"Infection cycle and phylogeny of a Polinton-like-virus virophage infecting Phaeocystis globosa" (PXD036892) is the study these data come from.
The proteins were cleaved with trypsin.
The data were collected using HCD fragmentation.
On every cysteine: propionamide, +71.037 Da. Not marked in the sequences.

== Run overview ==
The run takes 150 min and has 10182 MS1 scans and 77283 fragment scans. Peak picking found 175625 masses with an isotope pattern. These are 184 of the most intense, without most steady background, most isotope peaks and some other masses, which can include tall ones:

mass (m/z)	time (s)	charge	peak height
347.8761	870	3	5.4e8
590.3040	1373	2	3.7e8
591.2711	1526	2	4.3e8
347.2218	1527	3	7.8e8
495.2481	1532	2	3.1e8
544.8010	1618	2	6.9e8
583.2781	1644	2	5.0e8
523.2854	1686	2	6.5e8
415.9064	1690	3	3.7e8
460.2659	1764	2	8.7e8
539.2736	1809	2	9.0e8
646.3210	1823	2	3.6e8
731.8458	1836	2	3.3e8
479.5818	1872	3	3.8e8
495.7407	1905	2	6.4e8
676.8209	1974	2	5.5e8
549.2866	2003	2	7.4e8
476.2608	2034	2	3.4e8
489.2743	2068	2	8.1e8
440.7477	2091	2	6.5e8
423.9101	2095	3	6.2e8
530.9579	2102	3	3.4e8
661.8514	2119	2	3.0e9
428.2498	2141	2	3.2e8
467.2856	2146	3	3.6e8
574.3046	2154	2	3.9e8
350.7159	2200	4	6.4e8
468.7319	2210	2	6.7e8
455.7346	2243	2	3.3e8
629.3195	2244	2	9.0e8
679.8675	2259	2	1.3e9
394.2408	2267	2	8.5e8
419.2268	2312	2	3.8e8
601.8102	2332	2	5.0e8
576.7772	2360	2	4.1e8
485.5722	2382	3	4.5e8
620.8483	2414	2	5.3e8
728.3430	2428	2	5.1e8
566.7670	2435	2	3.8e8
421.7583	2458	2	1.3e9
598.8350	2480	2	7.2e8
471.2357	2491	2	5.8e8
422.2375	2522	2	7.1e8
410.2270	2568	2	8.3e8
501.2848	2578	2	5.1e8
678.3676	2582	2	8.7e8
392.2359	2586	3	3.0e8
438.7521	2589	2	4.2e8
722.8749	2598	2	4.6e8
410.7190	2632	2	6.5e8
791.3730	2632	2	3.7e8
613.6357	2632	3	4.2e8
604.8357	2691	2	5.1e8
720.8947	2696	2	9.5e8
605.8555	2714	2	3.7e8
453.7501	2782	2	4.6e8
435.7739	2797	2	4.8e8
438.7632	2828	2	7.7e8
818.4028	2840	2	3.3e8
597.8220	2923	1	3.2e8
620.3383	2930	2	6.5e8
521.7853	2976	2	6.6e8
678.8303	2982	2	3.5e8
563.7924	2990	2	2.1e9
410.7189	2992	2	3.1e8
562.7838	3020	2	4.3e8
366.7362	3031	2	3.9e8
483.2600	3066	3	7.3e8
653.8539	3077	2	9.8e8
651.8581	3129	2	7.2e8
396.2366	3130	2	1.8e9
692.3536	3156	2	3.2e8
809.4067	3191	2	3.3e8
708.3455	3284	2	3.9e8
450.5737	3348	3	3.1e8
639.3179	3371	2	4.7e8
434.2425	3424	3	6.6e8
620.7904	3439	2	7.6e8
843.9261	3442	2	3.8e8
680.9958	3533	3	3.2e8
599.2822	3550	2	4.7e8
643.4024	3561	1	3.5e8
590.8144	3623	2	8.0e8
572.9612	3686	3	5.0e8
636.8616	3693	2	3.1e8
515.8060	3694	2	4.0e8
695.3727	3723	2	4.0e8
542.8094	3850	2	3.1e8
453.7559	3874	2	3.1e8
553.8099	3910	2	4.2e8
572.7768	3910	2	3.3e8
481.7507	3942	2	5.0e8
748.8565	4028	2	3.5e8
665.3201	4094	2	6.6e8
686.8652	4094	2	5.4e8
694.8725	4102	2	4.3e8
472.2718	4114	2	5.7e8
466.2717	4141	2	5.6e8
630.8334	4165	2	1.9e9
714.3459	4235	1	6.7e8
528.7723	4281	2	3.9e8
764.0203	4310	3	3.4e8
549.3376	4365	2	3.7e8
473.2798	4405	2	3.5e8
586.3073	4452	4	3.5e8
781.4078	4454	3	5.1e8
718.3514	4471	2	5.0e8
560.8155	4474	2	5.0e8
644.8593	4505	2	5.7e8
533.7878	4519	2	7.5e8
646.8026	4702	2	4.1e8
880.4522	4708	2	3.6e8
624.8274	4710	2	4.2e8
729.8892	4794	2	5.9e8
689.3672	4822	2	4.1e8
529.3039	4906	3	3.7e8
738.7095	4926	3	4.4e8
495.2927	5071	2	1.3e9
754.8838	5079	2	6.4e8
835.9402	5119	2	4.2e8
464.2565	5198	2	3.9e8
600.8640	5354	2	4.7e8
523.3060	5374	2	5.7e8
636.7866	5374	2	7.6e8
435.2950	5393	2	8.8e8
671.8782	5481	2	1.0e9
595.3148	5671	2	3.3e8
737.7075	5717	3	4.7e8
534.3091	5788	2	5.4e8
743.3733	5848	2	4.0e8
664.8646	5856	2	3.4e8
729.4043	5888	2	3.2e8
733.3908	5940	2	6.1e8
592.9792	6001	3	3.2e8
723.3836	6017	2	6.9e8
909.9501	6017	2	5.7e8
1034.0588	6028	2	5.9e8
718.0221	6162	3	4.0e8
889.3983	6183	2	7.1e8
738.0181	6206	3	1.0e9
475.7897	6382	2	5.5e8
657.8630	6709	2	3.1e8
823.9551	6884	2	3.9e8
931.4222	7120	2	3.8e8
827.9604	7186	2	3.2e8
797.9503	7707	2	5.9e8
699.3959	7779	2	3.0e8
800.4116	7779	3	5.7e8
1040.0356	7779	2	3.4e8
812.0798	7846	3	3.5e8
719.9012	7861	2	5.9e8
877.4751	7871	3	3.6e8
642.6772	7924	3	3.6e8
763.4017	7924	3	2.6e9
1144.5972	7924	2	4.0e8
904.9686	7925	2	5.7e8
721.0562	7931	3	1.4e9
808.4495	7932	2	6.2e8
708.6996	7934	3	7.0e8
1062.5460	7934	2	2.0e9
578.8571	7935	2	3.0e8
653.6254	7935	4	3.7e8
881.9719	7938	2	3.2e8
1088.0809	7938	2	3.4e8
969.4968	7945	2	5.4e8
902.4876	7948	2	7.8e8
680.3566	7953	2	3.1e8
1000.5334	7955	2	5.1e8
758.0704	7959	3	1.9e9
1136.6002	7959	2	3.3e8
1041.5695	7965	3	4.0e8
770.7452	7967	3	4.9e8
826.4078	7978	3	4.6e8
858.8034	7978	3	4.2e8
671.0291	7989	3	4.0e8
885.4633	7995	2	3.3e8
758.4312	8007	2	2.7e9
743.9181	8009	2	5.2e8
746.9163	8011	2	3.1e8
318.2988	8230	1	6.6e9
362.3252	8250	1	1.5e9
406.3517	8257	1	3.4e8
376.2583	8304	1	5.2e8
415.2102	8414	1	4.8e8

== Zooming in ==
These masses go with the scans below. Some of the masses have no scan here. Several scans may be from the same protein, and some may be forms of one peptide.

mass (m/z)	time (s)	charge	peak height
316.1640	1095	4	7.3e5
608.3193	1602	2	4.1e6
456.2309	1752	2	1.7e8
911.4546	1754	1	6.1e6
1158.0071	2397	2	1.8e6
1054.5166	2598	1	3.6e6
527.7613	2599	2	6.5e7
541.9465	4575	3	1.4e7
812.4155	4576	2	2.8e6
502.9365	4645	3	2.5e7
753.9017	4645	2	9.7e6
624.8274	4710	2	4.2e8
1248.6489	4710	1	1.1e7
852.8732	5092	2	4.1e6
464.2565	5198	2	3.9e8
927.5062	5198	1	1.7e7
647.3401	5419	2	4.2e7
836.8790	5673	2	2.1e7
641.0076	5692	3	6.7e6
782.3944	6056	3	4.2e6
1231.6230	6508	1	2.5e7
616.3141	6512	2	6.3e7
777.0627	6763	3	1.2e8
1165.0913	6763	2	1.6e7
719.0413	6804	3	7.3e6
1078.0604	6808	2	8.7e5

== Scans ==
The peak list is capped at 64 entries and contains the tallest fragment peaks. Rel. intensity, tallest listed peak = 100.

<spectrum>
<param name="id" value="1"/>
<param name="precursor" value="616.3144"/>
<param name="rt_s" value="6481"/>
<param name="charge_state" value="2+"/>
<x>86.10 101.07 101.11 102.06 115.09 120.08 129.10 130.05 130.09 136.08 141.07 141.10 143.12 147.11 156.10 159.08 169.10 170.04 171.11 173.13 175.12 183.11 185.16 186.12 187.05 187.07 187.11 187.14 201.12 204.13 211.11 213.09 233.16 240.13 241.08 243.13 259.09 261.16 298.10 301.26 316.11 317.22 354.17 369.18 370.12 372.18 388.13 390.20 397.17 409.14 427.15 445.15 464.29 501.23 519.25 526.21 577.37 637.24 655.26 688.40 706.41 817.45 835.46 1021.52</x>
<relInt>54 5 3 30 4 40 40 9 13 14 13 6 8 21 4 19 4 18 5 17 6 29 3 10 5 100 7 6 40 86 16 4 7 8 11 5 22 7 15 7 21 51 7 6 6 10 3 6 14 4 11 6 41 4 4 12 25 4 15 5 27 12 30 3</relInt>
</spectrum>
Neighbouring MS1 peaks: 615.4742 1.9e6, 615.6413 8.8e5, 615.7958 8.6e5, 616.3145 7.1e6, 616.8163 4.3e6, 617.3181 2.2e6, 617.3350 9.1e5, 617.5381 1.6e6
Peak identities: [(187.07, "internal GE"), (204.13, "y2"), (86.10, "imm. L/I"), (317.22, "y3"), (464.29, "y4"), (129.10, "y1-H2O"), (120.08, "imm. F"), (102.06, "imm. E"), (835.46, "y7"), (183.11, "a2"), (706.41, "y6"), (577.37, "y5"), (259.09, "internal EE"), (147.11, "y1"), (316.11, "internal GEE"), (159.08, "internal GE-CO"), (211.11, "b2"), (298.10, "internal GEE-H2O"), (655.26, "b6"), (397.17, "b4"), (130.09, "y1-NH3"), (817.45, "y7-H2O"), (526.21, "b5"), (241.08, "internal EE-H2O"), (372.18, "internal EEL"), (186.12, "y2-H2O"), (240.13, "a3"), (143.12, "internal LG-CO"), (187.11, "y2-NH3"), (261.16, "internal LF"), (233.16, "internal LF-CO"), (354.17, "internal EEL-H2O"), (369.18, "a4"), (370.12, "internal EEE-H2O"), (390.20, "internal ELF"), (445.15, "internal GEEE"), (243.13, "internal EL"), (171.11, "internal LG"), (101.07, "imm. Q"), (688.40, "y6-H2O"), (519.25, "internal EELF"), (637.24, "b6-H2O"), (101.11, "imm. K"), (388.13, "internal EEE"), (1021.52, "y9")]
Ranked matches:
- (-17.03)-QVGEEELFLGK [0.99]
Protein: Uncharacterized protein (PANT1444_LOCUS4317, A0A7S0E5Z5, Phaeocystis antarctica)

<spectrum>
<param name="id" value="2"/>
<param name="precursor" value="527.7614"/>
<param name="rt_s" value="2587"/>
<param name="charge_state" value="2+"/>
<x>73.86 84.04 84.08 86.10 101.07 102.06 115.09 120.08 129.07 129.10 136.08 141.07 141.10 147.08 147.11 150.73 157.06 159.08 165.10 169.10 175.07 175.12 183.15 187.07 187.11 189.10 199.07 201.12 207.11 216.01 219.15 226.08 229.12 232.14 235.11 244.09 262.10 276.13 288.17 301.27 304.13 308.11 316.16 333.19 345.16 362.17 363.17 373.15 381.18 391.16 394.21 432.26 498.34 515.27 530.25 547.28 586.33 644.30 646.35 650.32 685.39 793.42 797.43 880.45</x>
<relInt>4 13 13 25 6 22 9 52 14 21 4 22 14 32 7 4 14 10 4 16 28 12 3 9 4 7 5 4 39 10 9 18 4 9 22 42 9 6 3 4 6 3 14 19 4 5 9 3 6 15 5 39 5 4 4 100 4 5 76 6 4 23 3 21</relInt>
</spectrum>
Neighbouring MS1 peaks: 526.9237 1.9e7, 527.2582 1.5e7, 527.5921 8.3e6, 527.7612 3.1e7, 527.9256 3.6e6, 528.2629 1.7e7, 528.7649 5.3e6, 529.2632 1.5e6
Peak identities: [(547.28, "y5"), (646.35, "y6"), (120.08, "imm. F"), (244.09, "b3-H2O"), (207.11, "internal SF-CO"), (432.26, "y4"), (147.08, "a2"), (175.07, "b2"), (793.42, "y7"), (141.07, "internal TG-H2O"), (235.11, "internal SF"), (880.45, "y8"), (333.19, "y3"), (391.16, "b4-H2O"), (157.06, "b2-H2O"), (316.16, "y3-NH3"), (175.12, "y1"), (159.08, "internal TG"), (262.10, "b3"), (232.14, "y2"), (362.17, "internal FVD"), (201.12, "internal VT"), (530.25, "y5-NH3")]
Ranked matches:
- SSSFVDVTGR [0.99]
Protein: Uncharacterized protein (PANT1444_LOCUS4317, A0A7S0E5Z5, Phaeocystis antarctica)

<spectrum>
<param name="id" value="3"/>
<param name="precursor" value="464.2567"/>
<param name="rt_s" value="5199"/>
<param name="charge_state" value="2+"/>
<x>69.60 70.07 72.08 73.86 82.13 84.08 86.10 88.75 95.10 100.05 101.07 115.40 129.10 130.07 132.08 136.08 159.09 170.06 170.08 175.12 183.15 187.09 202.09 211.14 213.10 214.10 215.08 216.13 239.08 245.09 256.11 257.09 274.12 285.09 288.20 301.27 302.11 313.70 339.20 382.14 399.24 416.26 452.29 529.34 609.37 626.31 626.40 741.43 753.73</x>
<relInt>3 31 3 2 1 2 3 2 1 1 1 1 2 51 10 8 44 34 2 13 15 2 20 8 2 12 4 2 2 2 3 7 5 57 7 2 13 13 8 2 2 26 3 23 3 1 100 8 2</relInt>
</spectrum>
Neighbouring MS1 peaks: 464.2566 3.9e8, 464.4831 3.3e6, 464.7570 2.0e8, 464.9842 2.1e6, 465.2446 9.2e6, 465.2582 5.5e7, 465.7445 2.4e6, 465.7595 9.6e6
Peak identities: [(626.40, "y5"), (159.09, "imm. W"), (70.07, "imm. P"), (416.26, "y3"), (529.34, "y4"), (183.15, "internal PL-CO"), (313.70, "y5^2+"), (175.12, "y1"), (302.11, "b2"), (741.43, "y6"), (211.14, "internal PL"), (339.20, "internal PLQ"), (288.20, "y2"), (274.12, "a2"), (86.10, "imm. L/I"), (452.29, "internal PLQI"), (609.37, "y5-NH3"), (399.24, "y3-NH3"), (101.07, "imm. Q")]
Ranked matches:
- WDPLQIR [0.99]
Protein: Uncharacterized protein (PANT1444_LOCUS4317, A0A7S0E5Z5, Phaeocystis antarctica)

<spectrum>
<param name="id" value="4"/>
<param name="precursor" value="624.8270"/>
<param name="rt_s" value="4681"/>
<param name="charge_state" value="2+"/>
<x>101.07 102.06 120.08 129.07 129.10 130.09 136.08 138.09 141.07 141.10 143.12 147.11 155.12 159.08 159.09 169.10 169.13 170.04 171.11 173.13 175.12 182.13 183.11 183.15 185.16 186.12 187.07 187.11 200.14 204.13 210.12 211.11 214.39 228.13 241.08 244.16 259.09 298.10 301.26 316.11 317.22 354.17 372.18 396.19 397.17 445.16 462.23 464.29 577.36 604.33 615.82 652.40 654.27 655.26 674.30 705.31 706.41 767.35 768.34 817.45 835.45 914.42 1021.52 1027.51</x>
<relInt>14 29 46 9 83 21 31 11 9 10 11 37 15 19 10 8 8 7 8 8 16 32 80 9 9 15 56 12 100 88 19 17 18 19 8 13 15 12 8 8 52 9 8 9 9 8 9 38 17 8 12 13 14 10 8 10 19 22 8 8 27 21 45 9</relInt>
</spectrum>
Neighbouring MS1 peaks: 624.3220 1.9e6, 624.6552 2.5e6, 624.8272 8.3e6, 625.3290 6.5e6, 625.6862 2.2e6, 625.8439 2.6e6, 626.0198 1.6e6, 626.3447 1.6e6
Relative to scan 1, the neutral mass is about 17.03 Da heavier. The peaks in common include scan 1's y1, y2, y3, y4, y5, y6, y7 and y9. Shifted by that mass: that scan's b2 to 228.13.
Peak identities: [(200.14, "a2"), (204.13, "y2"), (129.10, "y1-H2O"), (187.07, "internal GE"), (317.22, "y3"), (120.08, "imm. F"), (1021.52, "y9"), (464.29, "y4"), (147.11, "y1"), (102.06, "imm. E"), (835.45, "y7"), (767.35, "b7-H2O"), (130.09, "y1-NH3"), (914.42, "b8-H2O"), (228.13, "b2"), (159.08, "internal GE-CO"), (706.41, "y6"), (210.12, "b2-H2O"), (577.36, "y5"), (211.11, "b2-NH3"), (259.09, "internal EE"), (186.12, "y2-H2O"), (654.27, "b6-H2O"), (101.07, "a1"), (187.11, "y2-NH3"), (615.82, "precursor-H2O^2+"), (298.10, "internal GEE-H2O"), (143.12, "internal LG-CO"), (655.26, "b6-NH3"), (354.17, "internal EEL-H2O"), (397.17, "b4-NH3"), (396.19, "b4-H2O"), (1027.51, "b9-H2O"), (316.11, "internal GEE"), (768.34, "b7-NH3"), (171.11, "internal LG"), (817.45, "y7-H2O"), (372.18, "internal EEL"), (445.16, "internal GEEE"), (241.08, "internal EE-H2O")]
Ranked matches:
- QVGEEELFLGK [0.99]
Protein: Uncharacterized protein (PANT1444_LOCUS4317, A0A7S0E5Z5, Phaeocystis antarctica)

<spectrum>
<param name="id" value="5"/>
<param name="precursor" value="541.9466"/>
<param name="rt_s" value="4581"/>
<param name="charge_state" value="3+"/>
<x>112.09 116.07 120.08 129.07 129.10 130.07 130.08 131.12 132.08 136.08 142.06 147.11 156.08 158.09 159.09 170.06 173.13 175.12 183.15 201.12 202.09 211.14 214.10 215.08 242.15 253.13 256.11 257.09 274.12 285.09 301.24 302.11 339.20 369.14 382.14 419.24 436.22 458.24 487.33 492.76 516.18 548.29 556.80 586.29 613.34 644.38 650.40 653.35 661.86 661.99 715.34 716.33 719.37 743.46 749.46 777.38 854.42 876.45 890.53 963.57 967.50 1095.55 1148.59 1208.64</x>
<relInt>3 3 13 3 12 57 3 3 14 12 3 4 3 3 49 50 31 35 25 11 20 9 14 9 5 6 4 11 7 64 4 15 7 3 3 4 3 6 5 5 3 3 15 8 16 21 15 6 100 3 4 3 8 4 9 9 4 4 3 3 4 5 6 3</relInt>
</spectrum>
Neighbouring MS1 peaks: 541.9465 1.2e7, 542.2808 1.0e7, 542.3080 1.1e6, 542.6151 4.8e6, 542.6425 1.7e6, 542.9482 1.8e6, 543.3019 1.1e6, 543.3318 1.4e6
Relative to scan 3, this peptide measures about 696.32 Da heavier. Shared peaks include that scan's b2 and y1. Shifted by that mass, divided by the ion's charge: scan 3's y5^2+ to 661.86 (y11^2+ here).
Peak identities: [(661.86, "y11^2+"), (159.09, "imm. W"), (175.12, "y1"), (613.34, "y10^2+"), (302.11, "b2"), (556.80, "y9^2+"), (719.37, "y12^2+"), (586.29, "y5"), (339.20, "internal PLQ"), (274.12, "a2"), (653.35, "y11-NH3^2+"), (458.24, "y4"), (1148.59, "b9-H2O"), (492.76, "y8^2+"), (1095.55, "y9-NH3"), (854.42, "y7-NH3"), (715.34, "y6"), (967.50, "y8-NH3"), (158.09, "y1-NH3"), (112.09, "imm. R-NH3"), (1208.64, "y10-NH3"), (548.29, "y9-NH3^2+"), (436.22, "y7^2+")]
Ranked matches:
- WDPLQIREQGPER [0.99]
Protein: Uncharacterized protein (PANT1444_LOCUS4317, A0A7S0E5Z5, Phaeocystis antarctica)

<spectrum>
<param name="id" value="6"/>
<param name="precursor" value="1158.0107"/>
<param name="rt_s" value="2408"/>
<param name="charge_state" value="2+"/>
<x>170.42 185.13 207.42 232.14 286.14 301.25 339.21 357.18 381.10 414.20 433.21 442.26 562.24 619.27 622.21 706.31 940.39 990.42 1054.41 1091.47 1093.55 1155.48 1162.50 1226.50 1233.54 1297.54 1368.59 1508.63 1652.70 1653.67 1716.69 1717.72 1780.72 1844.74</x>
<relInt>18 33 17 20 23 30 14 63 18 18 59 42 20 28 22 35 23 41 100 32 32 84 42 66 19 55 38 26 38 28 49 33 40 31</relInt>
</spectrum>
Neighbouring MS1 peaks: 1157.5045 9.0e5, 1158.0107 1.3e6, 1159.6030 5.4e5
Peak identities: none
Ranked matches: unassigned

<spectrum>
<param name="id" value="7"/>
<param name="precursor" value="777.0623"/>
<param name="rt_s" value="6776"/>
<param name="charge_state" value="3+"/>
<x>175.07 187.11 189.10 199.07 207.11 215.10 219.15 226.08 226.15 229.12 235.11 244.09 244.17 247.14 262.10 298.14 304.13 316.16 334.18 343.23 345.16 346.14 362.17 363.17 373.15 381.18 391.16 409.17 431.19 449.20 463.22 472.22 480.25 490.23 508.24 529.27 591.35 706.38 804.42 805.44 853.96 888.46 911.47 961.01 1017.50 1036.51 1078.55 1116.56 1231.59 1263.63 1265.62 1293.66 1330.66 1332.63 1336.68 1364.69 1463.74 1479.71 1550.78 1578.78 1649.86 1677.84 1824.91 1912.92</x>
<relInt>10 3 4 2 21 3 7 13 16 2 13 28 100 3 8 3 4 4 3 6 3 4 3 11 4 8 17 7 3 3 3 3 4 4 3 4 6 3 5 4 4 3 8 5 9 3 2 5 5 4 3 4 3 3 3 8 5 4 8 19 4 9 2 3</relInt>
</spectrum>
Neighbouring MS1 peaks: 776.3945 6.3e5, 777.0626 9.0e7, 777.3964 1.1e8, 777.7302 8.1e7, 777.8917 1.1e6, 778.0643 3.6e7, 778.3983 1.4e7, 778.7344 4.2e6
Peak identities: [(244.17, "y2"), (244.09, "b3-H2O"), (207.11, "internal SF-CO"), (391.16, "b4-H2O"), (226.15, "y2-H2O"), (235.11, "internal SF"), (175.07, "b2"), (262.10, "b3"), (381.18, "a4"), (911.47, "y16^2+"), (219.15, "internal FV-CO"), (409.17, "b4"), (343.23, "y3"), (591.35, "y5"), (961.01, "y17^2+"), (804.42, "y14^2+"), (805.44, "y7"), (853.96, "y15^2+"), (490.23, "b5-H2O"), (1293.66, "y11"), (1036.51, "b10"), (463.22, "internal VDTF"), (247.14, "internal FV"), (362.17, "internal FVD"), (449.20, "internal SFVD"), (334.18, "internal SFV"), (508.24, "b5"), (187.11, "internal VD-CO"), (215.10, "internal VD"), (706.38, "y6"), (229.12, "internal VE")]
Ranked matches:
- SSSFVDVTGRPYVEVDTFVPK [0.99]
Protein: Uncharacterized protein (PANT1444_LOCUS4317, A0A7S0E5Z5, Phaeocystis antarctica)

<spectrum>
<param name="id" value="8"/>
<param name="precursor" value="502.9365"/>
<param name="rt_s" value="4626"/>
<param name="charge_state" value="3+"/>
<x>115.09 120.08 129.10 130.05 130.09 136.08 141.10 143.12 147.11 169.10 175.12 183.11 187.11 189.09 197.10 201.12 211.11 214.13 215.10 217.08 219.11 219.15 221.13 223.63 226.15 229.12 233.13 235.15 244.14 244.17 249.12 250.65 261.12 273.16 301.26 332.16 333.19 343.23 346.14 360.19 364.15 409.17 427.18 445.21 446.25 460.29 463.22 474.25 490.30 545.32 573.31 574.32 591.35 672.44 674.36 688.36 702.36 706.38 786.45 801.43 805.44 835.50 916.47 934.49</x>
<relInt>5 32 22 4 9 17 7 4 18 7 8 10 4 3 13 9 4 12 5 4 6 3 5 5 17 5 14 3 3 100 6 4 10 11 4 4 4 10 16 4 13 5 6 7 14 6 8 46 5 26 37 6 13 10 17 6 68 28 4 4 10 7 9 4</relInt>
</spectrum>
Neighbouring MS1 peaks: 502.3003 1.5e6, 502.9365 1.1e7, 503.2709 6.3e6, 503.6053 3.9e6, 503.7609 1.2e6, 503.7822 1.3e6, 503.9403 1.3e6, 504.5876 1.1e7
Against scan 7, the neutral mass is about 822.38 Da lighter. Shared peaks include that scan's y2, y3, y5 and y6. Shifted by that mass: scan 7's b10 to 214.13 (b2 here).
Peak identities: [(244.17, "y2"), (702.36, "b6"), (474.25, "b4"), (120.08, "imm. F"), (706.38, "y6"), (129.10, "y1-H2O"), (147.11, "y1"), (136.08, "imm. Y"), (674.36, "a6"), (226.15, "y2-H2O"), (346.14, "internal DTF-H2O"), (233.13, "internal PY-CO"), (446.25, "a4"), (364.15, "internal DTF"), (197.10, "b2-NH3"), (591.35, "y5"), (214.13, "b2"), (343.23, "y3"), (261.12, "internal PY"), (201.12, "internal VE-CO"), (130.09, "y1-NH3"), (463.22, "internal VDTF"), (688.36, "y6-H2O"), (574.32, "y5-NH3"), (249.12, "internal TF"), (221.13, "internal TF-CO"), (490.30, "y4"), (229.12, "internal VE"), (215.10, "internal VD"), (934.49, "y8"), (187.11, "internal VD-CO"), (801.43, "b7"), (211.11, "internal VE-H2O"), (217.08, "internal DT"), (360.19, "internal PYV"), (189.09, "internal DT-CO")]
Ranked matches:
- GRPYVEVDTFVPK [0.99]
Protein: Uncharacterized protein (PANT1444_LOCUS4317, A0A7S0E5Z5, Phaeocystis antarctica)

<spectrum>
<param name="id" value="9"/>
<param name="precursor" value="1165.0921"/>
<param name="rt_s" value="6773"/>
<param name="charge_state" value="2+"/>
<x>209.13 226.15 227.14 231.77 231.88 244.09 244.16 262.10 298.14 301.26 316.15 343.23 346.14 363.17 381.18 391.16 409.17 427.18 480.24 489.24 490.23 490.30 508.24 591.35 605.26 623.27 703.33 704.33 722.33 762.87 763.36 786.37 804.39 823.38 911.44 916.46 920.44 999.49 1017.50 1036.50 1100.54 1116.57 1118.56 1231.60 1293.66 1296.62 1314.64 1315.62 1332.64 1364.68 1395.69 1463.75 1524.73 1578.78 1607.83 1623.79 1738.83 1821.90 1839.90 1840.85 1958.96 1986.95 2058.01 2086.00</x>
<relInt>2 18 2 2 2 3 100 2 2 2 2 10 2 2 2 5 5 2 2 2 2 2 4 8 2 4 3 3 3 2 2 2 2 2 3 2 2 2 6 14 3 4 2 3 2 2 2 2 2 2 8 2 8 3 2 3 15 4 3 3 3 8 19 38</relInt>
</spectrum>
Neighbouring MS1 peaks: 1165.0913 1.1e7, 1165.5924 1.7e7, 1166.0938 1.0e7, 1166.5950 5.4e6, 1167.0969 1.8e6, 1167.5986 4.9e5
Same neutral mass as scan 7, at another charge and at about the same time. The peaks in common include that scan's b3, b4, b5, b10, y2, y3, y5 and y11.
Peak identities: [(244.16, "y2"), (2086.00, "b19"), (2058.01, "a19"), (226.15, "y2-H2O"), (1738.83, "b16"), (1036.50, "b10"), (343.23, "y3"), (1986.95, "b18"), (591.35, "y5"), (1524.73, "b14"), (1395.69, "b13"), (391.16, "b4-H2O"), (409.17, "b4"), (623.27, "b6"), (508.24, "b5"), (722.33, "b7"), (1623.79, "b15"), (704.33, "b7-H2O"), (244.09, "b3-H2O"), (703.33, "internal PYVEVD"), (911.44, "b17-H2O^2+"), (1607.83, "y14"), (762.87, "b14^2+"), (920.44, "b17^2+"), (823.38, "b8"), (381.18, "a4"), (1296.62, "b12"), (1293.66, "y11"), (490.23, "b5-H2O"), (298.14, "internal DVT-H2O"), (490.30, "y4"), (605.26, "b6-H2O"), (489.24, "internal PYVE"), (262.10, "b3"), (227.14, "y2-NH3"), (480.24, "a5"), (316.15, "internal DVT")]
Ranked matches:
- SSSFVDVTGRPYVEVDTFVPK [0.99]
Protein: Uncharacterized protein (PANT1444_LOCUS4317, A0A7S0E5Z5, Phaeocystis antarctica)

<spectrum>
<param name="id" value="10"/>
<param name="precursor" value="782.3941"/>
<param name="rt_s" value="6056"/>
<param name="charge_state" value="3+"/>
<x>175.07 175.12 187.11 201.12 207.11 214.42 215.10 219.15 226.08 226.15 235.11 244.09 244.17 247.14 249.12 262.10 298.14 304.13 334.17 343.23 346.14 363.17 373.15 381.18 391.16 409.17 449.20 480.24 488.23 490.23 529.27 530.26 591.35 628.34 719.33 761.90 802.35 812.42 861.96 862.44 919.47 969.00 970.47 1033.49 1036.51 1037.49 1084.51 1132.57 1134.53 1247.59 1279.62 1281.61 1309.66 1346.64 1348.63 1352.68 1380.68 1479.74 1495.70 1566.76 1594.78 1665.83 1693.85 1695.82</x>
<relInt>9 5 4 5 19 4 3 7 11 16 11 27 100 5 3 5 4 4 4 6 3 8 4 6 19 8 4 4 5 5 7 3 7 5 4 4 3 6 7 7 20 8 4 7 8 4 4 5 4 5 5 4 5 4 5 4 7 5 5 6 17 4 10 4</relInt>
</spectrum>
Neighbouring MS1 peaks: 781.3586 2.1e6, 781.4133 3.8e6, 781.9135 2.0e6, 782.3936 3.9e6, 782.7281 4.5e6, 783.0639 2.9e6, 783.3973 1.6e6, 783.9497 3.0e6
Compared with scan 9, the neutral mass is about 15.99 Da heavier. The peaks in common include that scan's b3, b4, b10, y2, y3 and y5. Moved by the same mass: scan 9's y11 to 1309.66.
Peak identities: [(244.17, "y2"), (244.09, "b3-H2O"), (919.47, "y16^2+"), (391.16, "b4-H2O"), (207.11, "internal SF-CO"), (226.15, "y2-H2O"), (235.11, "internal SF"), (175.07, "b2"), (1036.51, "b10"), (409.17, "b4"), (969.00, "y17^2+"), (591.35, "y5"), (219.15, "internal FV-CO"), (861.96, "y15^2+"), (343.23, "y3"), (381.18, "a4"), (812.42, "y14^2+"), (262.10, "b3"), (1309.66, "y11"), (201.12, "internal VT"), (490.23, "b5-H2O"), (247.14, "internal FV"), (719.33, "internal P(+15.99)YVEVD"), (334.17, "internal SFV"), (187.11, "internal VD-CO"), (761.90, "y13^2+"), (449.20, "internal SFVD"), (249.12, "internal TF"), (215.10, "internal VD")]
Ranked matches:
- SSSFVDVTGRP(+15.99)YVEVDTFVPK [0.70]
Protein: Uncharacterized protein (PANT1444_LOCUS4317, A0A7S0E5Z5, Phaeocystis antarctica), if the peptide is right

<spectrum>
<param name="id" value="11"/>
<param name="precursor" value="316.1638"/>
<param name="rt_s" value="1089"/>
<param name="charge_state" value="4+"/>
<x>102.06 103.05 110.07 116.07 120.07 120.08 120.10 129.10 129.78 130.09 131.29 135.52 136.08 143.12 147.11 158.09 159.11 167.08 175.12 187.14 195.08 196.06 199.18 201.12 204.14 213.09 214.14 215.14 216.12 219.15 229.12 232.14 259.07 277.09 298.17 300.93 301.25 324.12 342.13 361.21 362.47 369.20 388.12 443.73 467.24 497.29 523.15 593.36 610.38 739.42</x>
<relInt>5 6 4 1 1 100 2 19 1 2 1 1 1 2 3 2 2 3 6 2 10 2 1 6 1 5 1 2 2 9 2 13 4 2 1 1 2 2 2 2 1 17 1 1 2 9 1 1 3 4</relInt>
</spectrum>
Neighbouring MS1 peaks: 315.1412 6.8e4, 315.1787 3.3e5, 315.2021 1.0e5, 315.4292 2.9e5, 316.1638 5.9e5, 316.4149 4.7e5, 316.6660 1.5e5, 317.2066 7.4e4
Peak identities: [(120.08, "imm. F"), (369.20, "y3"), (232.14, "y2"), (219.15, "a2"), (497.29, "y4"), (175.12, "y1"), (201.12, "internal VE-CO"), (102.06, "imm. E"), (259.07, "internal EM(+15.99)-H2O"), (739.42, "y6"), (110.07, "imm. H"), (610.38, "y5"), (229.12, "internal VE"), (277.09, "internal EM(+15.99)"), (158.09, "y1-NH3"), (361.21, "y6-H2O^2+"), (443.73, "y7^2+")]
Ranked matches:
- FVEM(+15.99)EIKHGR [0.99]
Protein: Uncharacterized protein (PANT1444_LOCUS4317, A0A7S0E5Z5, Phaeocystis antarctica)

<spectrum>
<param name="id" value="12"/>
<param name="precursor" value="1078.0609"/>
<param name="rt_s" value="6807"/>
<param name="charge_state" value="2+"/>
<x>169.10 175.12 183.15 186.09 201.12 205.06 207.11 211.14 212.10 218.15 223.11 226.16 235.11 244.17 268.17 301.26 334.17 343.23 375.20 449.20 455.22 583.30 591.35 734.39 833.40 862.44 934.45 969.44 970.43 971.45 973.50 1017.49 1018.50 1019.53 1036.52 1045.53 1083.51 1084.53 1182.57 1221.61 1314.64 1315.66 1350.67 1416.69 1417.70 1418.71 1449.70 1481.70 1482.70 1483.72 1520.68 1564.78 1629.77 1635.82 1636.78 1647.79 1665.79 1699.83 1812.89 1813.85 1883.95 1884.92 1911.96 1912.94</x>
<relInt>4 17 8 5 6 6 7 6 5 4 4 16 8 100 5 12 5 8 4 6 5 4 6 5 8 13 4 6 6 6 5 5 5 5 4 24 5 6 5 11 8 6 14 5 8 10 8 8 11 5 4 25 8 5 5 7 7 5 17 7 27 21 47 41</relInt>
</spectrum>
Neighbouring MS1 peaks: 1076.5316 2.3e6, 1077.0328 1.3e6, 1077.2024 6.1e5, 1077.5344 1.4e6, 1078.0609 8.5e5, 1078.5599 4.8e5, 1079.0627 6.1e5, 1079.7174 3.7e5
Compared with scan 7, this peptide measures about 174.06 Da lighter. The peaks in common include that scan's y2, y3 and y5. Shifted by that mass: scan 7's b4 to 235.11 (b2 here), b5 to 334.17 (b3 here), b10 to 862.44 (b8 here).
Peak identities: [(244.17, "y2"), (1911.96, "b17"), (1883.95, "a17"), (1564.78, "b14"), (1812.89, "b16"), (226.16, "y2-H2O"), (1350.67, "b12"), (862.44, "b8"), (1221.61, "b11"), (343.23, "y3"), (235.11, "b2"), (833.40, "b15^2+"), (1647.79, "b15-H2O"), (1665.79, "b15"), (207.11, "a2"), (591.35, "y5"), (449.20, "b4"), (201.12, "internal VT"), (334.17, "b3")]
Ranked matches:
- SFVDVTGRPYVEVDTFVPK [0.99]
Protein: Uncharacterized protein (PANT1444_LOCUS4317, A0A7S0E5Z5, Phaeocystis antarctica)

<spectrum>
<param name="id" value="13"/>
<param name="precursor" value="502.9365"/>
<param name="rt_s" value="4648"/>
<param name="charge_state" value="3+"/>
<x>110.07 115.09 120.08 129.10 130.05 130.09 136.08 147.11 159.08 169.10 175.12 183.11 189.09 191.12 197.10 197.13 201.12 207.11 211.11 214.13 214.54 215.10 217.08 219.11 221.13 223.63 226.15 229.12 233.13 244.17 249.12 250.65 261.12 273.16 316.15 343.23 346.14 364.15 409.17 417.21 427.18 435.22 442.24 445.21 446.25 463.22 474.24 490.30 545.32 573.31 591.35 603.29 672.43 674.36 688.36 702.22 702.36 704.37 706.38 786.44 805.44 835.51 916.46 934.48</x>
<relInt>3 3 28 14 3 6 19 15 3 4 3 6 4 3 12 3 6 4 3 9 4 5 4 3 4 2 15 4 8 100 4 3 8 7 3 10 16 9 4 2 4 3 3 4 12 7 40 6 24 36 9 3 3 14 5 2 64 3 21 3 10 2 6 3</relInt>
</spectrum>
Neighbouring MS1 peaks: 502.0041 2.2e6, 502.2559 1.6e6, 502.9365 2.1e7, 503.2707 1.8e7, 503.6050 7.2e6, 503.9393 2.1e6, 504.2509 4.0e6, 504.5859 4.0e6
Same precursor as scan 8 and at about the same time. Recurring here: that scan's b6, y1, y2, y3, y4, y5, y6 and y8.
Peak identities: [(244.17, "y2"), (702.36, "b6"), (474.24, "b4"), (573.31, "b5"), (120.08, "imm. F"), (545.32, "a5"), (706.38, "y6"), (136.08, "imm. Y"), (346.14, "internal DTF-H2O"), (226.15, "y2-H2O"), (147.11, "y1"), (674.36, "a6"), (129.10, "y1-H2O"), (446.25, "a4"), (197.10, "b2-NH3"), (343.23, "y3"), (805.44, "y7"), (214.13, "b2"), (364.15, "internal DTF"), (591.35, "y5"), (261.12, "internal PY"), (233.13, "internal PY-CO"), (463.22, "internal VDTF"), (490.30, "y4"), (201.12, "internal VE-CO"), (130.09, "y1-NH3"), (215.10, "internal VD"), (688.36, "y6-H2O"), (249.12, "internal TF"), (217.08, "internal DT"), (221.13, "internal TF-CO"), (229.12, "internal VE"), (189.09, "internal DT-CO"), (211.11, "internal VE-H2O"), (316.15, "internal VDT"), (934.48, "y8")]
Ranked matches:
- GRPYVEVDTFVPK [0.99]
Protein: Uncharacterized protein (PANT1444_LOCUS4317, A0A7S0E5Z5, Phaeocystis antarctica)

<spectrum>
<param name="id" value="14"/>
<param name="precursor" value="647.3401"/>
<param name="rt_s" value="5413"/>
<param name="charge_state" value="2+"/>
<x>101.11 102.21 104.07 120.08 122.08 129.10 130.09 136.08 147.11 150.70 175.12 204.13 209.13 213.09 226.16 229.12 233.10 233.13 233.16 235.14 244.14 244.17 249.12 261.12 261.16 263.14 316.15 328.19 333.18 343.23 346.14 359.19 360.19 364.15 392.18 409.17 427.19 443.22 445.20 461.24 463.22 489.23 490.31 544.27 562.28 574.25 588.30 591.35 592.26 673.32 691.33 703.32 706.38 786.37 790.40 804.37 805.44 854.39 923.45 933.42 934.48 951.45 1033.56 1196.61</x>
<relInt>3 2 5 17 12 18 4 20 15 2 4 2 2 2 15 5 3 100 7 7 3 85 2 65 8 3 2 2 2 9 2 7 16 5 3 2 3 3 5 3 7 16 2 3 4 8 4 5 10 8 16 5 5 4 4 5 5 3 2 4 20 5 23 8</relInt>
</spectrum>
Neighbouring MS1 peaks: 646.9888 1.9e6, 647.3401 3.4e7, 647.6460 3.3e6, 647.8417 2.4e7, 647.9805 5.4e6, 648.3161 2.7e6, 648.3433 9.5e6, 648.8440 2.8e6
Relative to scan 8, this peptide measures about 213.12 Da lighter. Shared peaks include scan 8's y1, y2, y3, y4, y5, y6 and y8. Shifted by that mass: that scan's b4 to 261.12 (b2 here), b6 to 489.23 (b4 here), b7 to 588.30 (b5 here).
Peak identities: [(233.13, "a2"), (244.17, "y2"), (261.12, "b2"), (1033.56, "y9"), (136.08, "imm. Y"), (934.48, "y8"), (129.10, "y1-H2O"), (120.08, "imm. F"), (489.23, "b4"), (360.19, "b3"), (147.11, "y1"), (226.16, "y2-H2O"), (343.23, "y3"), (1196.61, "y10"), (463.22, "internal VDTF"), (235.14, "internal YV-CO"), (591.35, "y5"), (703.32, "b6"), (805.44, "y7"), (951.45, "b8"), (364.15, "internal DTF"), (804.37, "b7"), (229.12, "internal VE"), (706.38, "y6"), (130.09, "y1-NH3"), (588.30, "b5"), (933.42, "b8-H2O"), (786.37, "b7-H2O"), (443.22, "internal VEVD"), (263.14, "internal YV"), (461.24, "a4"), (392.18, "internal YVE"), (101.11, "imm. K"), (249.12, "internal TF"), (490.31, "y4"), (346.14, "internal DTF-H2O"), (923.45, "a8"), (316.15, "internal VDT"), (328.19, "internal VEV")]
Ranked matches:
- PYVEVDTFVPK [0.99]
Protein: Uncharacterized protein (PANT1444_LOCUS4317, A0A7S0E5Z5, Phaeocystis antarctica)

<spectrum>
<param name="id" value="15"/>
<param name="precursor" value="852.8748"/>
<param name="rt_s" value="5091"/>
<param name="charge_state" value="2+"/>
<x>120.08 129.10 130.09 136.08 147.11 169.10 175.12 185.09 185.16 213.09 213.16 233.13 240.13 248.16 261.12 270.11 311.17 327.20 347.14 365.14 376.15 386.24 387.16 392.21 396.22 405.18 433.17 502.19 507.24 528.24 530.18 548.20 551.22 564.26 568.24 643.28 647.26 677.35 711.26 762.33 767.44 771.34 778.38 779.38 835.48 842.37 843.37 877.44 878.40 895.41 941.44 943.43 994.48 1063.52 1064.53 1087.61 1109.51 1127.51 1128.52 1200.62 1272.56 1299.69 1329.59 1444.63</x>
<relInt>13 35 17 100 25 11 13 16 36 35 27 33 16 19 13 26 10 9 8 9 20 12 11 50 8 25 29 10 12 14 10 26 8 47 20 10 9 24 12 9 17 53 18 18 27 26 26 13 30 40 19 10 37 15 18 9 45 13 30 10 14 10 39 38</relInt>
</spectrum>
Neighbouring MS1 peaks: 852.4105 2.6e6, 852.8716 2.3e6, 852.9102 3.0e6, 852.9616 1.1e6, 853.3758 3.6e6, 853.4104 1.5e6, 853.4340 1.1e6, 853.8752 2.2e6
Peak identities: [(136.08, "imm. Y"), (771.34, "y14^2+"), (392.21, "y4"), (564.26, "y6"), (1109.51, "y10"), (895.41, "y8"), (1329.59, "y12"), (1444.63, "y13"), (994.48, "y9"), (213.09, "internal PD"), (129.10, "y1-H2O"), (233.13, "a2"), (433.17, "b4"), (548.20, "internal PDGYD"), (270.11, "internal PDG"), (405.18, "a4"), (147.11, "y1"), (677.35, "y7"), (376.15, "b3"), (248.16, "y2"), (130.09, "y1-NH3"), (185.09, "internal PD-CO"), (1272.56, "y11"), (261.12, "b2"), (507.24, "y5"), (711.26, "b6"), (762.33, "y14-H2O^2+")]
Ranked matches:
- YPDGYDVW(+31.99)LGDGSTK [0.90]
Protein: Uncharacterized protein (PANT1444_LOCUS4317, A0A7S0E5Z5, Phaeocystis antarctica)

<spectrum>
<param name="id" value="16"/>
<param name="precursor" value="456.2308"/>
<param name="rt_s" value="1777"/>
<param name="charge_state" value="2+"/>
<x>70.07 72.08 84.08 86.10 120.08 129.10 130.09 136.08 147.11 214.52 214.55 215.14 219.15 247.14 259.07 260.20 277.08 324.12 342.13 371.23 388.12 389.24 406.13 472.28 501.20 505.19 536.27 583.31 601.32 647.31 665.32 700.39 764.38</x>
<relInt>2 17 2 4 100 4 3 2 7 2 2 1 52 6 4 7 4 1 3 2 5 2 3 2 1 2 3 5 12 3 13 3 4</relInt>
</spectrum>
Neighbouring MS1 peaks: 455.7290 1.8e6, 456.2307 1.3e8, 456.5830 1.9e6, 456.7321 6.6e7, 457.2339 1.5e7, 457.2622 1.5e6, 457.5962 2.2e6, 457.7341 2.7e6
Against scan 11, the neutral mass is about 350.18 Da lighter. Shifted by that mass: scan 11's y4 to 147.11 (y1 here), y5 to 260.20 (y2 here), y6 to 389.24 (y3 here).
Peak identities: [(120.08, "imm. F"), (219.15, "a2"), (72.08, "imm. V"), (665.32, "y5"), (601.32, "y5-CH4SO"), (260.20, "y2"), (147.11, "y1"), (247.14, "b2"), (388.12, "internal EM(+15.99)E-H2O"), (764.38, "y6"), (86.10, "imm. L/I"), (277.08, "internal EM(+15.99)"), (129.10, "y1-H2O"), (259.07, "internal EM(+15.99)-H2O"), (406.13, "internal EM(+15.99)E"), (130.09, "y1-NH3"), (700.39, "y6-CH4SO"), (647.31, "y5-H2O"), (536.27, "y4"), (84.08, "imm. K-NH3"), (389.24, "y3"), (371.23, "y3-H2O"), (472.28, "y4-CH4SO"), (505.19, "internal VEM(+15.99)E")]
Ranked matches:
- FVEM(+15.99)EIK [0.99]
Protein: Uncharacterized protein (PANT1444_LOCUS4317, A0A7S0E5Z5, Phaeocystis antarctica)

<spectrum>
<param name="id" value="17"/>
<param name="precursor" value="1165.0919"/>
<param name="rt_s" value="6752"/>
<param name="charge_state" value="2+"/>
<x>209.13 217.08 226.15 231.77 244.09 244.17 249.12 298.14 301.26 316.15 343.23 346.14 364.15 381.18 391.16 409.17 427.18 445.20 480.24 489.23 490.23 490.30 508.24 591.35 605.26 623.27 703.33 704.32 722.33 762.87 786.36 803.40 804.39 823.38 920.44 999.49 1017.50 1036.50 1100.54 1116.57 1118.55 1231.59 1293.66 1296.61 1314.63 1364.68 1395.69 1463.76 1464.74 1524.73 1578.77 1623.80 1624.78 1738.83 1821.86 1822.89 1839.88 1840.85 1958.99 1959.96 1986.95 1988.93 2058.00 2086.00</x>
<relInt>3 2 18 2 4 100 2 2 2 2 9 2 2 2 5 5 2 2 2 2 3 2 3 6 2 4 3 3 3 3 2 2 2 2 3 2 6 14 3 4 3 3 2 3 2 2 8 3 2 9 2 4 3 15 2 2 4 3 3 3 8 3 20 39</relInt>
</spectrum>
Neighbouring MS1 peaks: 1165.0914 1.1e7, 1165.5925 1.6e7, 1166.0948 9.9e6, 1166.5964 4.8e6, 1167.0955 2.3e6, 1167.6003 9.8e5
The same precursor as scan 9 and at about the same time. The peaks in common include scan 9's b17^2+, b18, b19, y2, y3, y4, y5 and y11.
Peak identities: [(244.17, "y2"), (2086.00, "b19"), (226.15, "y2-H2O"), (1738.83, "b16"), (1036.50, "b10"), (343.23, "y3"), (1524.73, "b14"), (1986.95, "b18"), (1395.69, "b13"), (591.35, "y5"), (409.17, "b4"), (391.16, "b4-H2O"), (1839.88, "b17"), (623.27, "b6"), (1623.80, "b15"), (244.09, "b3-H2O"), (508.24, "b5"), (722.33, "b7"), (920.44, "b17^2+"), (490.23, "b5-H2O"), (1296.61, "b12"), (703.33, "internal PYVEVD"), (704.32, "b7-H2O"), (762.87, "b14^2+"), (1821.86, "b17-H2O"), (489.23, "internal PYVE"), (217.08, "internal DT"), (803.40, "b15-H2O^2+"), (605.26, "b6-H2O"), (298.14, "internal DVT-H2O"), (381.18, "a4"), (823.38, "b8"), (1293.66, "y11"), (316.15, "internal DVT"), (480.24, "a5"), (249.12, "internal TF"), (490.30, "y4")]
Ranked matches:
- SSSFVDVTGRPYVEVDTFVPK [0.99]
Protein: Uncharacterized protein (PANT1444_LOCUS4317, A0A7S0E5Z5, Phaeocystis antarctica)

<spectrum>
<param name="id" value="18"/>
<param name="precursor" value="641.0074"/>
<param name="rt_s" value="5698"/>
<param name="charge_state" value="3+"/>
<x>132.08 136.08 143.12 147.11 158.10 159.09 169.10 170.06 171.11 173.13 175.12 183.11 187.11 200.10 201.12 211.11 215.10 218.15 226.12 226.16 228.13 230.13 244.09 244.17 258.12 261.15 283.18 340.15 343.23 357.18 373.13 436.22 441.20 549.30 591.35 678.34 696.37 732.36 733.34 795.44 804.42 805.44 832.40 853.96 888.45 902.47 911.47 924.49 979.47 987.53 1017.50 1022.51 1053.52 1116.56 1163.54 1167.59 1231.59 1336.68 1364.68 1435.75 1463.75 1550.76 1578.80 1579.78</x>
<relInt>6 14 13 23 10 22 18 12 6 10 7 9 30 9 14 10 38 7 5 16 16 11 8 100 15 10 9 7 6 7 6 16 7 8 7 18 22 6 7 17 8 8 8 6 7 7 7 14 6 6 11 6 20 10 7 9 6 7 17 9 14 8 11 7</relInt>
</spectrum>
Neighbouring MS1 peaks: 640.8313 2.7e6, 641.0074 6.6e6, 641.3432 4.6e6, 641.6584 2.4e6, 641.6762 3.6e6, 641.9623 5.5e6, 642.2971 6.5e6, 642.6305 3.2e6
Compared with scan 12, the neutral mass is about 234.11 Da lighter. Recurring here: that scan's y2, y3 and y5. Shifted by that mass: scan 12's b4 to 215.10 (b2 here), b12 to 1116.56 (b10 here), b16 to 1578.80 (b14 here).
Peak identities: [(244.17, "y2"), (215.10, "b2"), (187.11, "a2"), (147.11, "y1"), (436.22, "b8-NH3^2+"), (226.16, "y2-H2O"), (136.08, "imm. Y"), (1578.80, "b14"), (1116.56, "b10"), (804.42, "y14^2+"), (805.44, "y7"), (902.47, "y16-H2O^2+"), (888.45, "b8"), (591.35, "y5"), (911.47, "y16^2+"), (987.53, "b9"), (343.23, "y3"), (853.96, "y15^2+")]
Ranked matches:
- VDVTGRPYVEVDTFVPK [0.99]
Protein: Uncharacterized protein (PANT1444_LOCUS4317, A0A7S0E5Z5, Phaeocystis antarctica)

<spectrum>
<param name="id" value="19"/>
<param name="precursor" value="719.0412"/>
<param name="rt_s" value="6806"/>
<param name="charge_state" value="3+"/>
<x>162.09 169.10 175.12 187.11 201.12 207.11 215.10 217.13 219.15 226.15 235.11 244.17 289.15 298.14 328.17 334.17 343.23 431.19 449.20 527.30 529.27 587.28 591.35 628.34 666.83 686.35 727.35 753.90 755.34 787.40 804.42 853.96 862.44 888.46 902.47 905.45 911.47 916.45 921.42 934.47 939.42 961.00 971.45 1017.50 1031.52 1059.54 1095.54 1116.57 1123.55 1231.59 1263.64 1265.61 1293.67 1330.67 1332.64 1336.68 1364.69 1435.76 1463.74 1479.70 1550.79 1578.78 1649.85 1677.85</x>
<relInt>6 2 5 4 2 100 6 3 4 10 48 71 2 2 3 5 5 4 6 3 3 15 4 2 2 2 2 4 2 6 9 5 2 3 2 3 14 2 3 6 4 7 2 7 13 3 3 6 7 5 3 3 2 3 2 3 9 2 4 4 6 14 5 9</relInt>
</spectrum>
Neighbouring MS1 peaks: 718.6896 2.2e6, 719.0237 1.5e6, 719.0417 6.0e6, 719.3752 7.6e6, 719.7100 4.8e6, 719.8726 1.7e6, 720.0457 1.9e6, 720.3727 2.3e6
Same neutral mass as scan 12, at another charge and at about the same time. Recurring here: that scan's b2, b3, b4, b8, y2, y3 and y5.
Peak identities: [(207.11, "a2"), (244.17, "y2"), (235.11, "b2"), (911.47, "y16^2+"), (226.15, "y2-H2O"), (804.42, "y14^2+"), (961.00, "y17^2+"), (449.20, "b4"), (215.10, "internal VD"), (853.96, "y15^2+"), (343.23, "y3"), (334.17, "b3"), (591.35, "y5"), (187.11, "internal VD-CO"), (431.19, "b4-H2O"), (753.90, "y13^2+"), (666.83, "b12-H2O^2+"), (1332.64, "b12-H2O"), (201.12, "internal VT"), (1293.67, "y11"), (862.44, "b8"), (902.47, "y16-H2O^2+")]
Ranked matches:
- SFVDVTGRPYVEVDTFVPK [0.99]
Protein: Uncharacterized protein (PANT1444_LOCUS4317, A0A7S0E5Z5, Phaeocystis antarctica)

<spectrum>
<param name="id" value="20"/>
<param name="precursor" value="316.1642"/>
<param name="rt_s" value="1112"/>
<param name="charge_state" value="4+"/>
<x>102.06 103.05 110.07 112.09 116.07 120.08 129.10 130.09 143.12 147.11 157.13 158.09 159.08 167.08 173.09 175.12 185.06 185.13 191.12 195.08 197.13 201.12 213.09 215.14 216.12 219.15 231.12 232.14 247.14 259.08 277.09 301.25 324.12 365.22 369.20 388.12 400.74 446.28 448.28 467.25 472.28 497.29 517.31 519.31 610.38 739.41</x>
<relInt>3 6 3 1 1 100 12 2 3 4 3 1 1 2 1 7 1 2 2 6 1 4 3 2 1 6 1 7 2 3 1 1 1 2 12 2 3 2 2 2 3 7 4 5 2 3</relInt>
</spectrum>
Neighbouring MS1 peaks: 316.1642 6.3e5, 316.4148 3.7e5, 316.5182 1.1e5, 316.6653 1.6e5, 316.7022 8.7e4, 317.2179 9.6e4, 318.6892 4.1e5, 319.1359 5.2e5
The same precursor as scan 11 and at about the same time. Shared peaks include scan 11's y1, y2, y3, y4, y5 and y6.
Peak identities: [(120.08, "imm. F"), (369.20, "y3"), (232.14, "y2"), (175.12, "y1"), (497.29, "y4"), (219.15, "a2"), (102.06, "imm. E"), (739.41, "y6"), (259.08, "internal EM(+15.99)-H2O"), (110.07, "imm. H"), (610.38, "y5"), (247.14, "b2"), (158.09, "y1-NH3"), (277.09, "internal EM(+15.99)"), (112.09, "imm. R-NH3")]
Ranked matches:
- FVEM(+15.99)EIKHGR [0.99]
Protein: Uncharacterized protein (PANT1444_LOCUS4317, A0A7S0E5Z5, Phaeocystis antarctica)

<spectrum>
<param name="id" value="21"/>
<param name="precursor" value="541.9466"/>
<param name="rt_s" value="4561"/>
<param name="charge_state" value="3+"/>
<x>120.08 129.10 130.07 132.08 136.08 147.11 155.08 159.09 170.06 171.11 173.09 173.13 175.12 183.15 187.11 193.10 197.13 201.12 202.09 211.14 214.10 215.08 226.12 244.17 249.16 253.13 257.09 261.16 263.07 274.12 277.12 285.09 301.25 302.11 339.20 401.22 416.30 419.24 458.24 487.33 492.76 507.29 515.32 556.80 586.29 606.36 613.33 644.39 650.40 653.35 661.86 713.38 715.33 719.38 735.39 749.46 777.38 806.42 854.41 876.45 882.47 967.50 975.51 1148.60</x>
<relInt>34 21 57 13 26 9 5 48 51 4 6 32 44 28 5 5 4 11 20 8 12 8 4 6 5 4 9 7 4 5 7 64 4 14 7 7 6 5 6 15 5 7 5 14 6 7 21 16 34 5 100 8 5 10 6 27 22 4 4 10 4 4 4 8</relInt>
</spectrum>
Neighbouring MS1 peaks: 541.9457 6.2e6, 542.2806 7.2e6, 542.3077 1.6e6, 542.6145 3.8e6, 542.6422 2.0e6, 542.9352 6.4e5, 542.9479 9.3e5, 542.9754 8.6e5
Same precursor as scan 5 and at about the same time. Recurring here: that scan's y4, y5, y6, y8^2+, y9^2+, y10^2+, y11^2+ and y12^2+.
Peak identities: [(661.86, "y11^2+"), (159.09, "imm. W"), (175.12, "y1"), (613.33, "y10^2+"), (556.80, "y9^2+"), (302.11, "b2"), (719.38, "y12^2+"), (401.22, "y3"), (339.20, "internal PLQ"), (458.24, "y4"), (586.29, "y5"), (735.39, "b6-H2O"), (492.76, "y8^2+"), (274.12, "a2"), (715.33, "y6"), (653.35, "y11-NH3^2+"), (854.41, "y7-NH3")]
Ranked matches:
- WDPLQIREQGPER [0.99]
Protein: Uncharacterized protein (PANT1444_LOCUS4317, A0A7S0E5Z5, Phaeocystis antarctica)

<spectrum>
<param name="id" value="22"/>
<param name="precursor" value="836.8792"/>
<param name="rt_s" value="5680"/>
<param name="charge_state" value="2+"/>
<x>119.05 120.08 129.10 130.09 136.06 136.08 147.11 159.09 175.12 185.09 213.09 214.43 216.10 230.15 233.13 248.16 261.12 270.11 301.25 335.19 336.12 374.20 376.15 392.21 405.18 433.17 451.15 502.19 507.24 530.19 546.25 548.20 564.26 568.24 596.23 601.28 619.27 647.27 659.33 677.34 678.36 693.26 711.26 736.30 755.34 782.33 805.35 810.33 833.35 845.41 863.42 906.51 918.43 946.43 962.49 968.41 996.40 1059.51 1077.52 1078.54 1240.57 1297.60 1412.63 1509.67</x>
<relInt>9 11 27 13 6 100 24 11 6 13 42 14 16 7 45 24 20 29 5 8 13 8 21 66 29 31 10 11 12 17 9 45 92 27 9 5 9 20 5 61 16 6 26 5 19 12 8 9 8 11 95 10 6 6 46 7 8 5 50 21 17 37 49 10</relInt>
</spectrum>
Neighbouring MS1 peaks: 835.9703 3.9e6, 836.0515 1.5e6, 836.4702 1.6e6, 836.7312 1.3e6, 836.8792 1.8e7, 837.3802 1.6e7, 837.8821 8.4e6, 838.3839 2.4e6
Against scan 15, this peptide measures about 31.99 Da lighter. Recurring here: scan 15's b4, b6, y1, y2, y4, y5, y6 and y7. Shifted by that mass: that scan's y8 to 863.42, y9 to 962.49, y10 to 1077.52, y11 to 1240.57, y12 to 1297.60.
Peak identities: [(136.08, "imm. Y"), (863.42, "y8"), (564.26, "y6"), (392.21, "y4"), (677.34, "y7"), (1077.52, "y10"), (1412.63, "y13"), (962.49, "y9"), (548.20, "internal PDGYD"), (233.13, "a2"), (213.09, "internal PD"), (1297.60, "y12"), (433.17, "b4"), (270.11, "internal PDG"), (405.18, "a4"), (129.10, "y1-H2O"), (568.24, "a5"), (711.26, "b6"), (248.16, "y2"), (147.11, "y1"), (376.15, "b3"), (647.27, "internal PDGYDV"), (261.12, "b2"), (755.34, "y14^2+"), (1240.57, "y11"), (336.12, "internal DGY"), (185.09, "internal PD-CO"), (130.09, "y1-NH3"), (507.24, "y5"), (782.33, "a7"), (845.41, "y8-H2O"), (159.09, "imm. W"), (1509.67, "y14"), (451.15, "internal DGYD"), (596.23, "b5"), (546.25, "y6-H2O"), (810.33, "b7"), (335.19, "y3"), (374.20, "y4-H2O"), (996.40, "b8"), (968.41, "a8"), (230.15, "y2-H2O"), (659.33, "y7-H2O"), (1059.51, "y10-H2O")]
Ranked matches:
- YPDGYDVWLGDGSTK [0.99]
Protein: Uncharacterized protein (PANT1444_LOCUS4317, A0A7S0E5Z5, Phaeocystis antarctica)

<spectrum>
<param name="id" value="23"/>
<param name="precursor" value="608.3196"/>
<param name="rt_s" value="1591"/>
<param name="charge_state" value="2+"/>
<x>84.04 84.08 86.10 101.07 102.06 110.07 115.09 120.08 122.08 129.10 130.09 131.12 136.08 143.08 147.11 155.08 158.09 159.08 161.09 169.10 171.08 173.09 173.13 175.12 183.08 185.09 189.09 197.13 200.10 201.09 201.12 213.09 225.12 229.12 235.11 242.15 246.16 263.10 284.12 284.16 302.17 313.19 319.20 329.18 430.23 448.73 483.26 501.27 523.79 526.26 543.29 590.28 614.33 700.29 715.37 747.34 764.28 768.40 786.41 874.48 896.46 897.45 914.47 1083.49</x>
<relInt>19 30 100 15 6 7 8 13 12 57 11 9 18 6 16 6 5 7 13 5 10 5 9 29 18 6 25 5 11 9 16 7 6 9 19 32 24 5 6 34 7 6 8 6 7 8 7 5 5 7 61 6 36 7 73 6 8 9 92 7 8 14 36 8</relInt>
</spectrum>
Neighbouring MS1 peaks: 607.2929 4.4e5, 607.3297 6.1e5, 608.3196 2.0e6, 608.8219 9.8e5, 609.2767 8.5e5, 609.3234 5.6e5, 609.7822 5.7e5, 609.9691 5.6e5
Peak identities: [(86.10, "imm. L/I"), (786.41, "y8"), (715.37, "y7"), (543.29, "y5"), (614.33, "y6"), (914.47, "y9"), (284.16, "b3-H2O"), (242.15, "internal LQ"), (175.12, "y1"), (189.09, "b2"), (246.16, "y2"), (84.04, "imm. E-H2O"), (183.08, "internal AE-H2O"), (201.12, "internal SL"), (101.07, "imm. Q"), (897.45, "y9-NH3"), (161.09, "a2"), (200.10, "internal QA"), (171.08, "b2-H2O"), (201.09, "internal AE"), (173.13, "internal SL-CO"), (768.40, "y8-H2O"), (448.73, "y9-H2O^2+"), (896.46, "y9-H2O"), (483.26, "b5-H2O"), (430.23, "b4"), (302.17, "b3"), (526.26, "y5-NH3"), (313.19, "internal LQA"), (102.06, "imm. E"), (155.08, "internal AT-H2O"), (329.18, "internal SLQ"), (173.09, "internal AT"), (158.09, "y1-NH3"), (501.27, "b5"), (169.10, "internal AP")]
Ranked matches:
- TSLQATAPAEAR [0.99]
Protein: AP-4 complex subunit epsilon-1 C-terminal domain-containing protein (PANT1444_LOCUS18198, A0A7S0HYH6, Phaeocystis antarctica)

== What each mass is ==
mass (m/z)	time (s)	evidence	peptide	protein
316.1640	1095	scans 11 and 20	FVEM(+15.99)EIKHGR	Uncharacterized protein (A0A7S0E5Z5)
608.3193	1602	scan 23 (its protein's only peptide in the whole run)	TSLQATAPAEAR	AP-4 complex subunit epsilon-1 C-terminal domain-containing protein (A0A7S0HYH6) (rests on one peptide)
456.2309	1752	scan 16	FVEM(+15.99)EIK	Uncharacterized protein (A0A7S0E5Z5)
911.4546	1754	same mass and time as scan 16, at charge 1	FVEM(+15.99)EIK	Uncharacterized protein (A0A7S0E5Z5)
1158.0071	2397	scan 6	no label	-
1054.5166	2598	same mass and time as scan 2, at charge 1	SSSFVDVTGR	Uncharacterized protein (A0A7S0E5Z5)
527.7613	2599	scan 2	SSSFVDVTGR	Uncharacterized protein (A0A7S0E5Z5)
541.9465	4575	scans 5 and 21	WDPLQIREQGPER	Uncharacterized protein (A0A7S0E5Z5)
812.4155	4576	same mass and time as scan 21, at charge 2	WDPLQIREQGPER	Uncharacterized protein (A0A7S0E5Z5)
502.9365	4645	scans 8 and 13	GRPYVEVDTFVPK	Uncharacterized protein (A0A7S0E5Z5)
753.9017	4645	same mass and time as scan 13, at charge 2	GRPYVEVDTFVPK	Uncharacterized protein (A0A7S0E5Z5)
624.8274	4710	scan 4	QVGEEELFLGK	Uncharacterized protein (A0A7S0E5Z5)
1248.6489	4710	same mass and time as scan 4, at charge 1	QVGEEELFLGK	Uncharacterized protein (A0A7S0E5Z5)
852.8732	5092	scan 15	YPDGYDVW(+31.99)LGDGSTK	Uncharacterized protein (A0A7S0E5Z5)
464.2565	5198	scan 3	WDPLQIR	Uncharacterized protein (A0A7S0E5Z5)
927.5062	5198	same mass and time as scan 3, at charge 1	WDPLQIR	Uncharacterized protein (A0A7S0E5Z5)
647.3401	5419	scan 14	PYVEVDTFVPK	Uncharacterized protein (A0A7S0E5Z5)
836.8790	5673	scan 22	YPDGYDVWLGDGSTK	Uncharacterized protein (A0A7S0E5Z5)
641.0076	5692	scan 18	VDVTGRPYVEVDTFVPK	Uncharacterized protein (A0A7S0E5Z5)
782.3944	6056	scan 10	SSSFVDVTGRP(+15.99)YVEVDTFVPK (uncertain)	Uncharacterized protein (A0A7S0E5Z5), if the peptide is right
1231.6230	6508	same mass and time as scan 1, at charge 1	(-17.03)-QVGEEELFLGK	Uncharacterized protein (A0A7S0E5Z5)
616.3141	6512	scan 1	(-17.03)-QVGEEELFLGK	Uncharacterized protein (A0A7S0E5Z5)
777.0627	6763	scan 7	SSSFVDVTGRPYVEVDTFVPK	Uncharacterized protein (A0A7S0E5Z5)
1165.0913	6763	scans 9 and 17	SSSFVDVTGRPYVEVDTFVPK	Uncharacterized protein (A0A7S0E5Z5)
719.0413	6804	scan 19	SFVDVTGRPYVEVDTFVPK	Uncharacterized protein (A0A7S0E5Z5)
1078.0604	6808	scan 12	SFVDVTGRPYVEVDTFVPK	Uncharacterized protein (A0A7S0E5Z5)

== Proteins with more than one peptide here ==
- Scans 1, 2, 3, 4, 5, 7, 8, 9, 11, 12, 13, 14, 15, 16, 17, 18, 19, 20, 21 and 22: 12 peptides of Uncharacterized protein (PANT1444_LOCUS4317, A0A7S0E5Z5, Phaeocystis antarctica). These scans cover residues 70-90, 103-115, 119-128 and 213-238 of its 277 residues. Scan 10 may belong here too.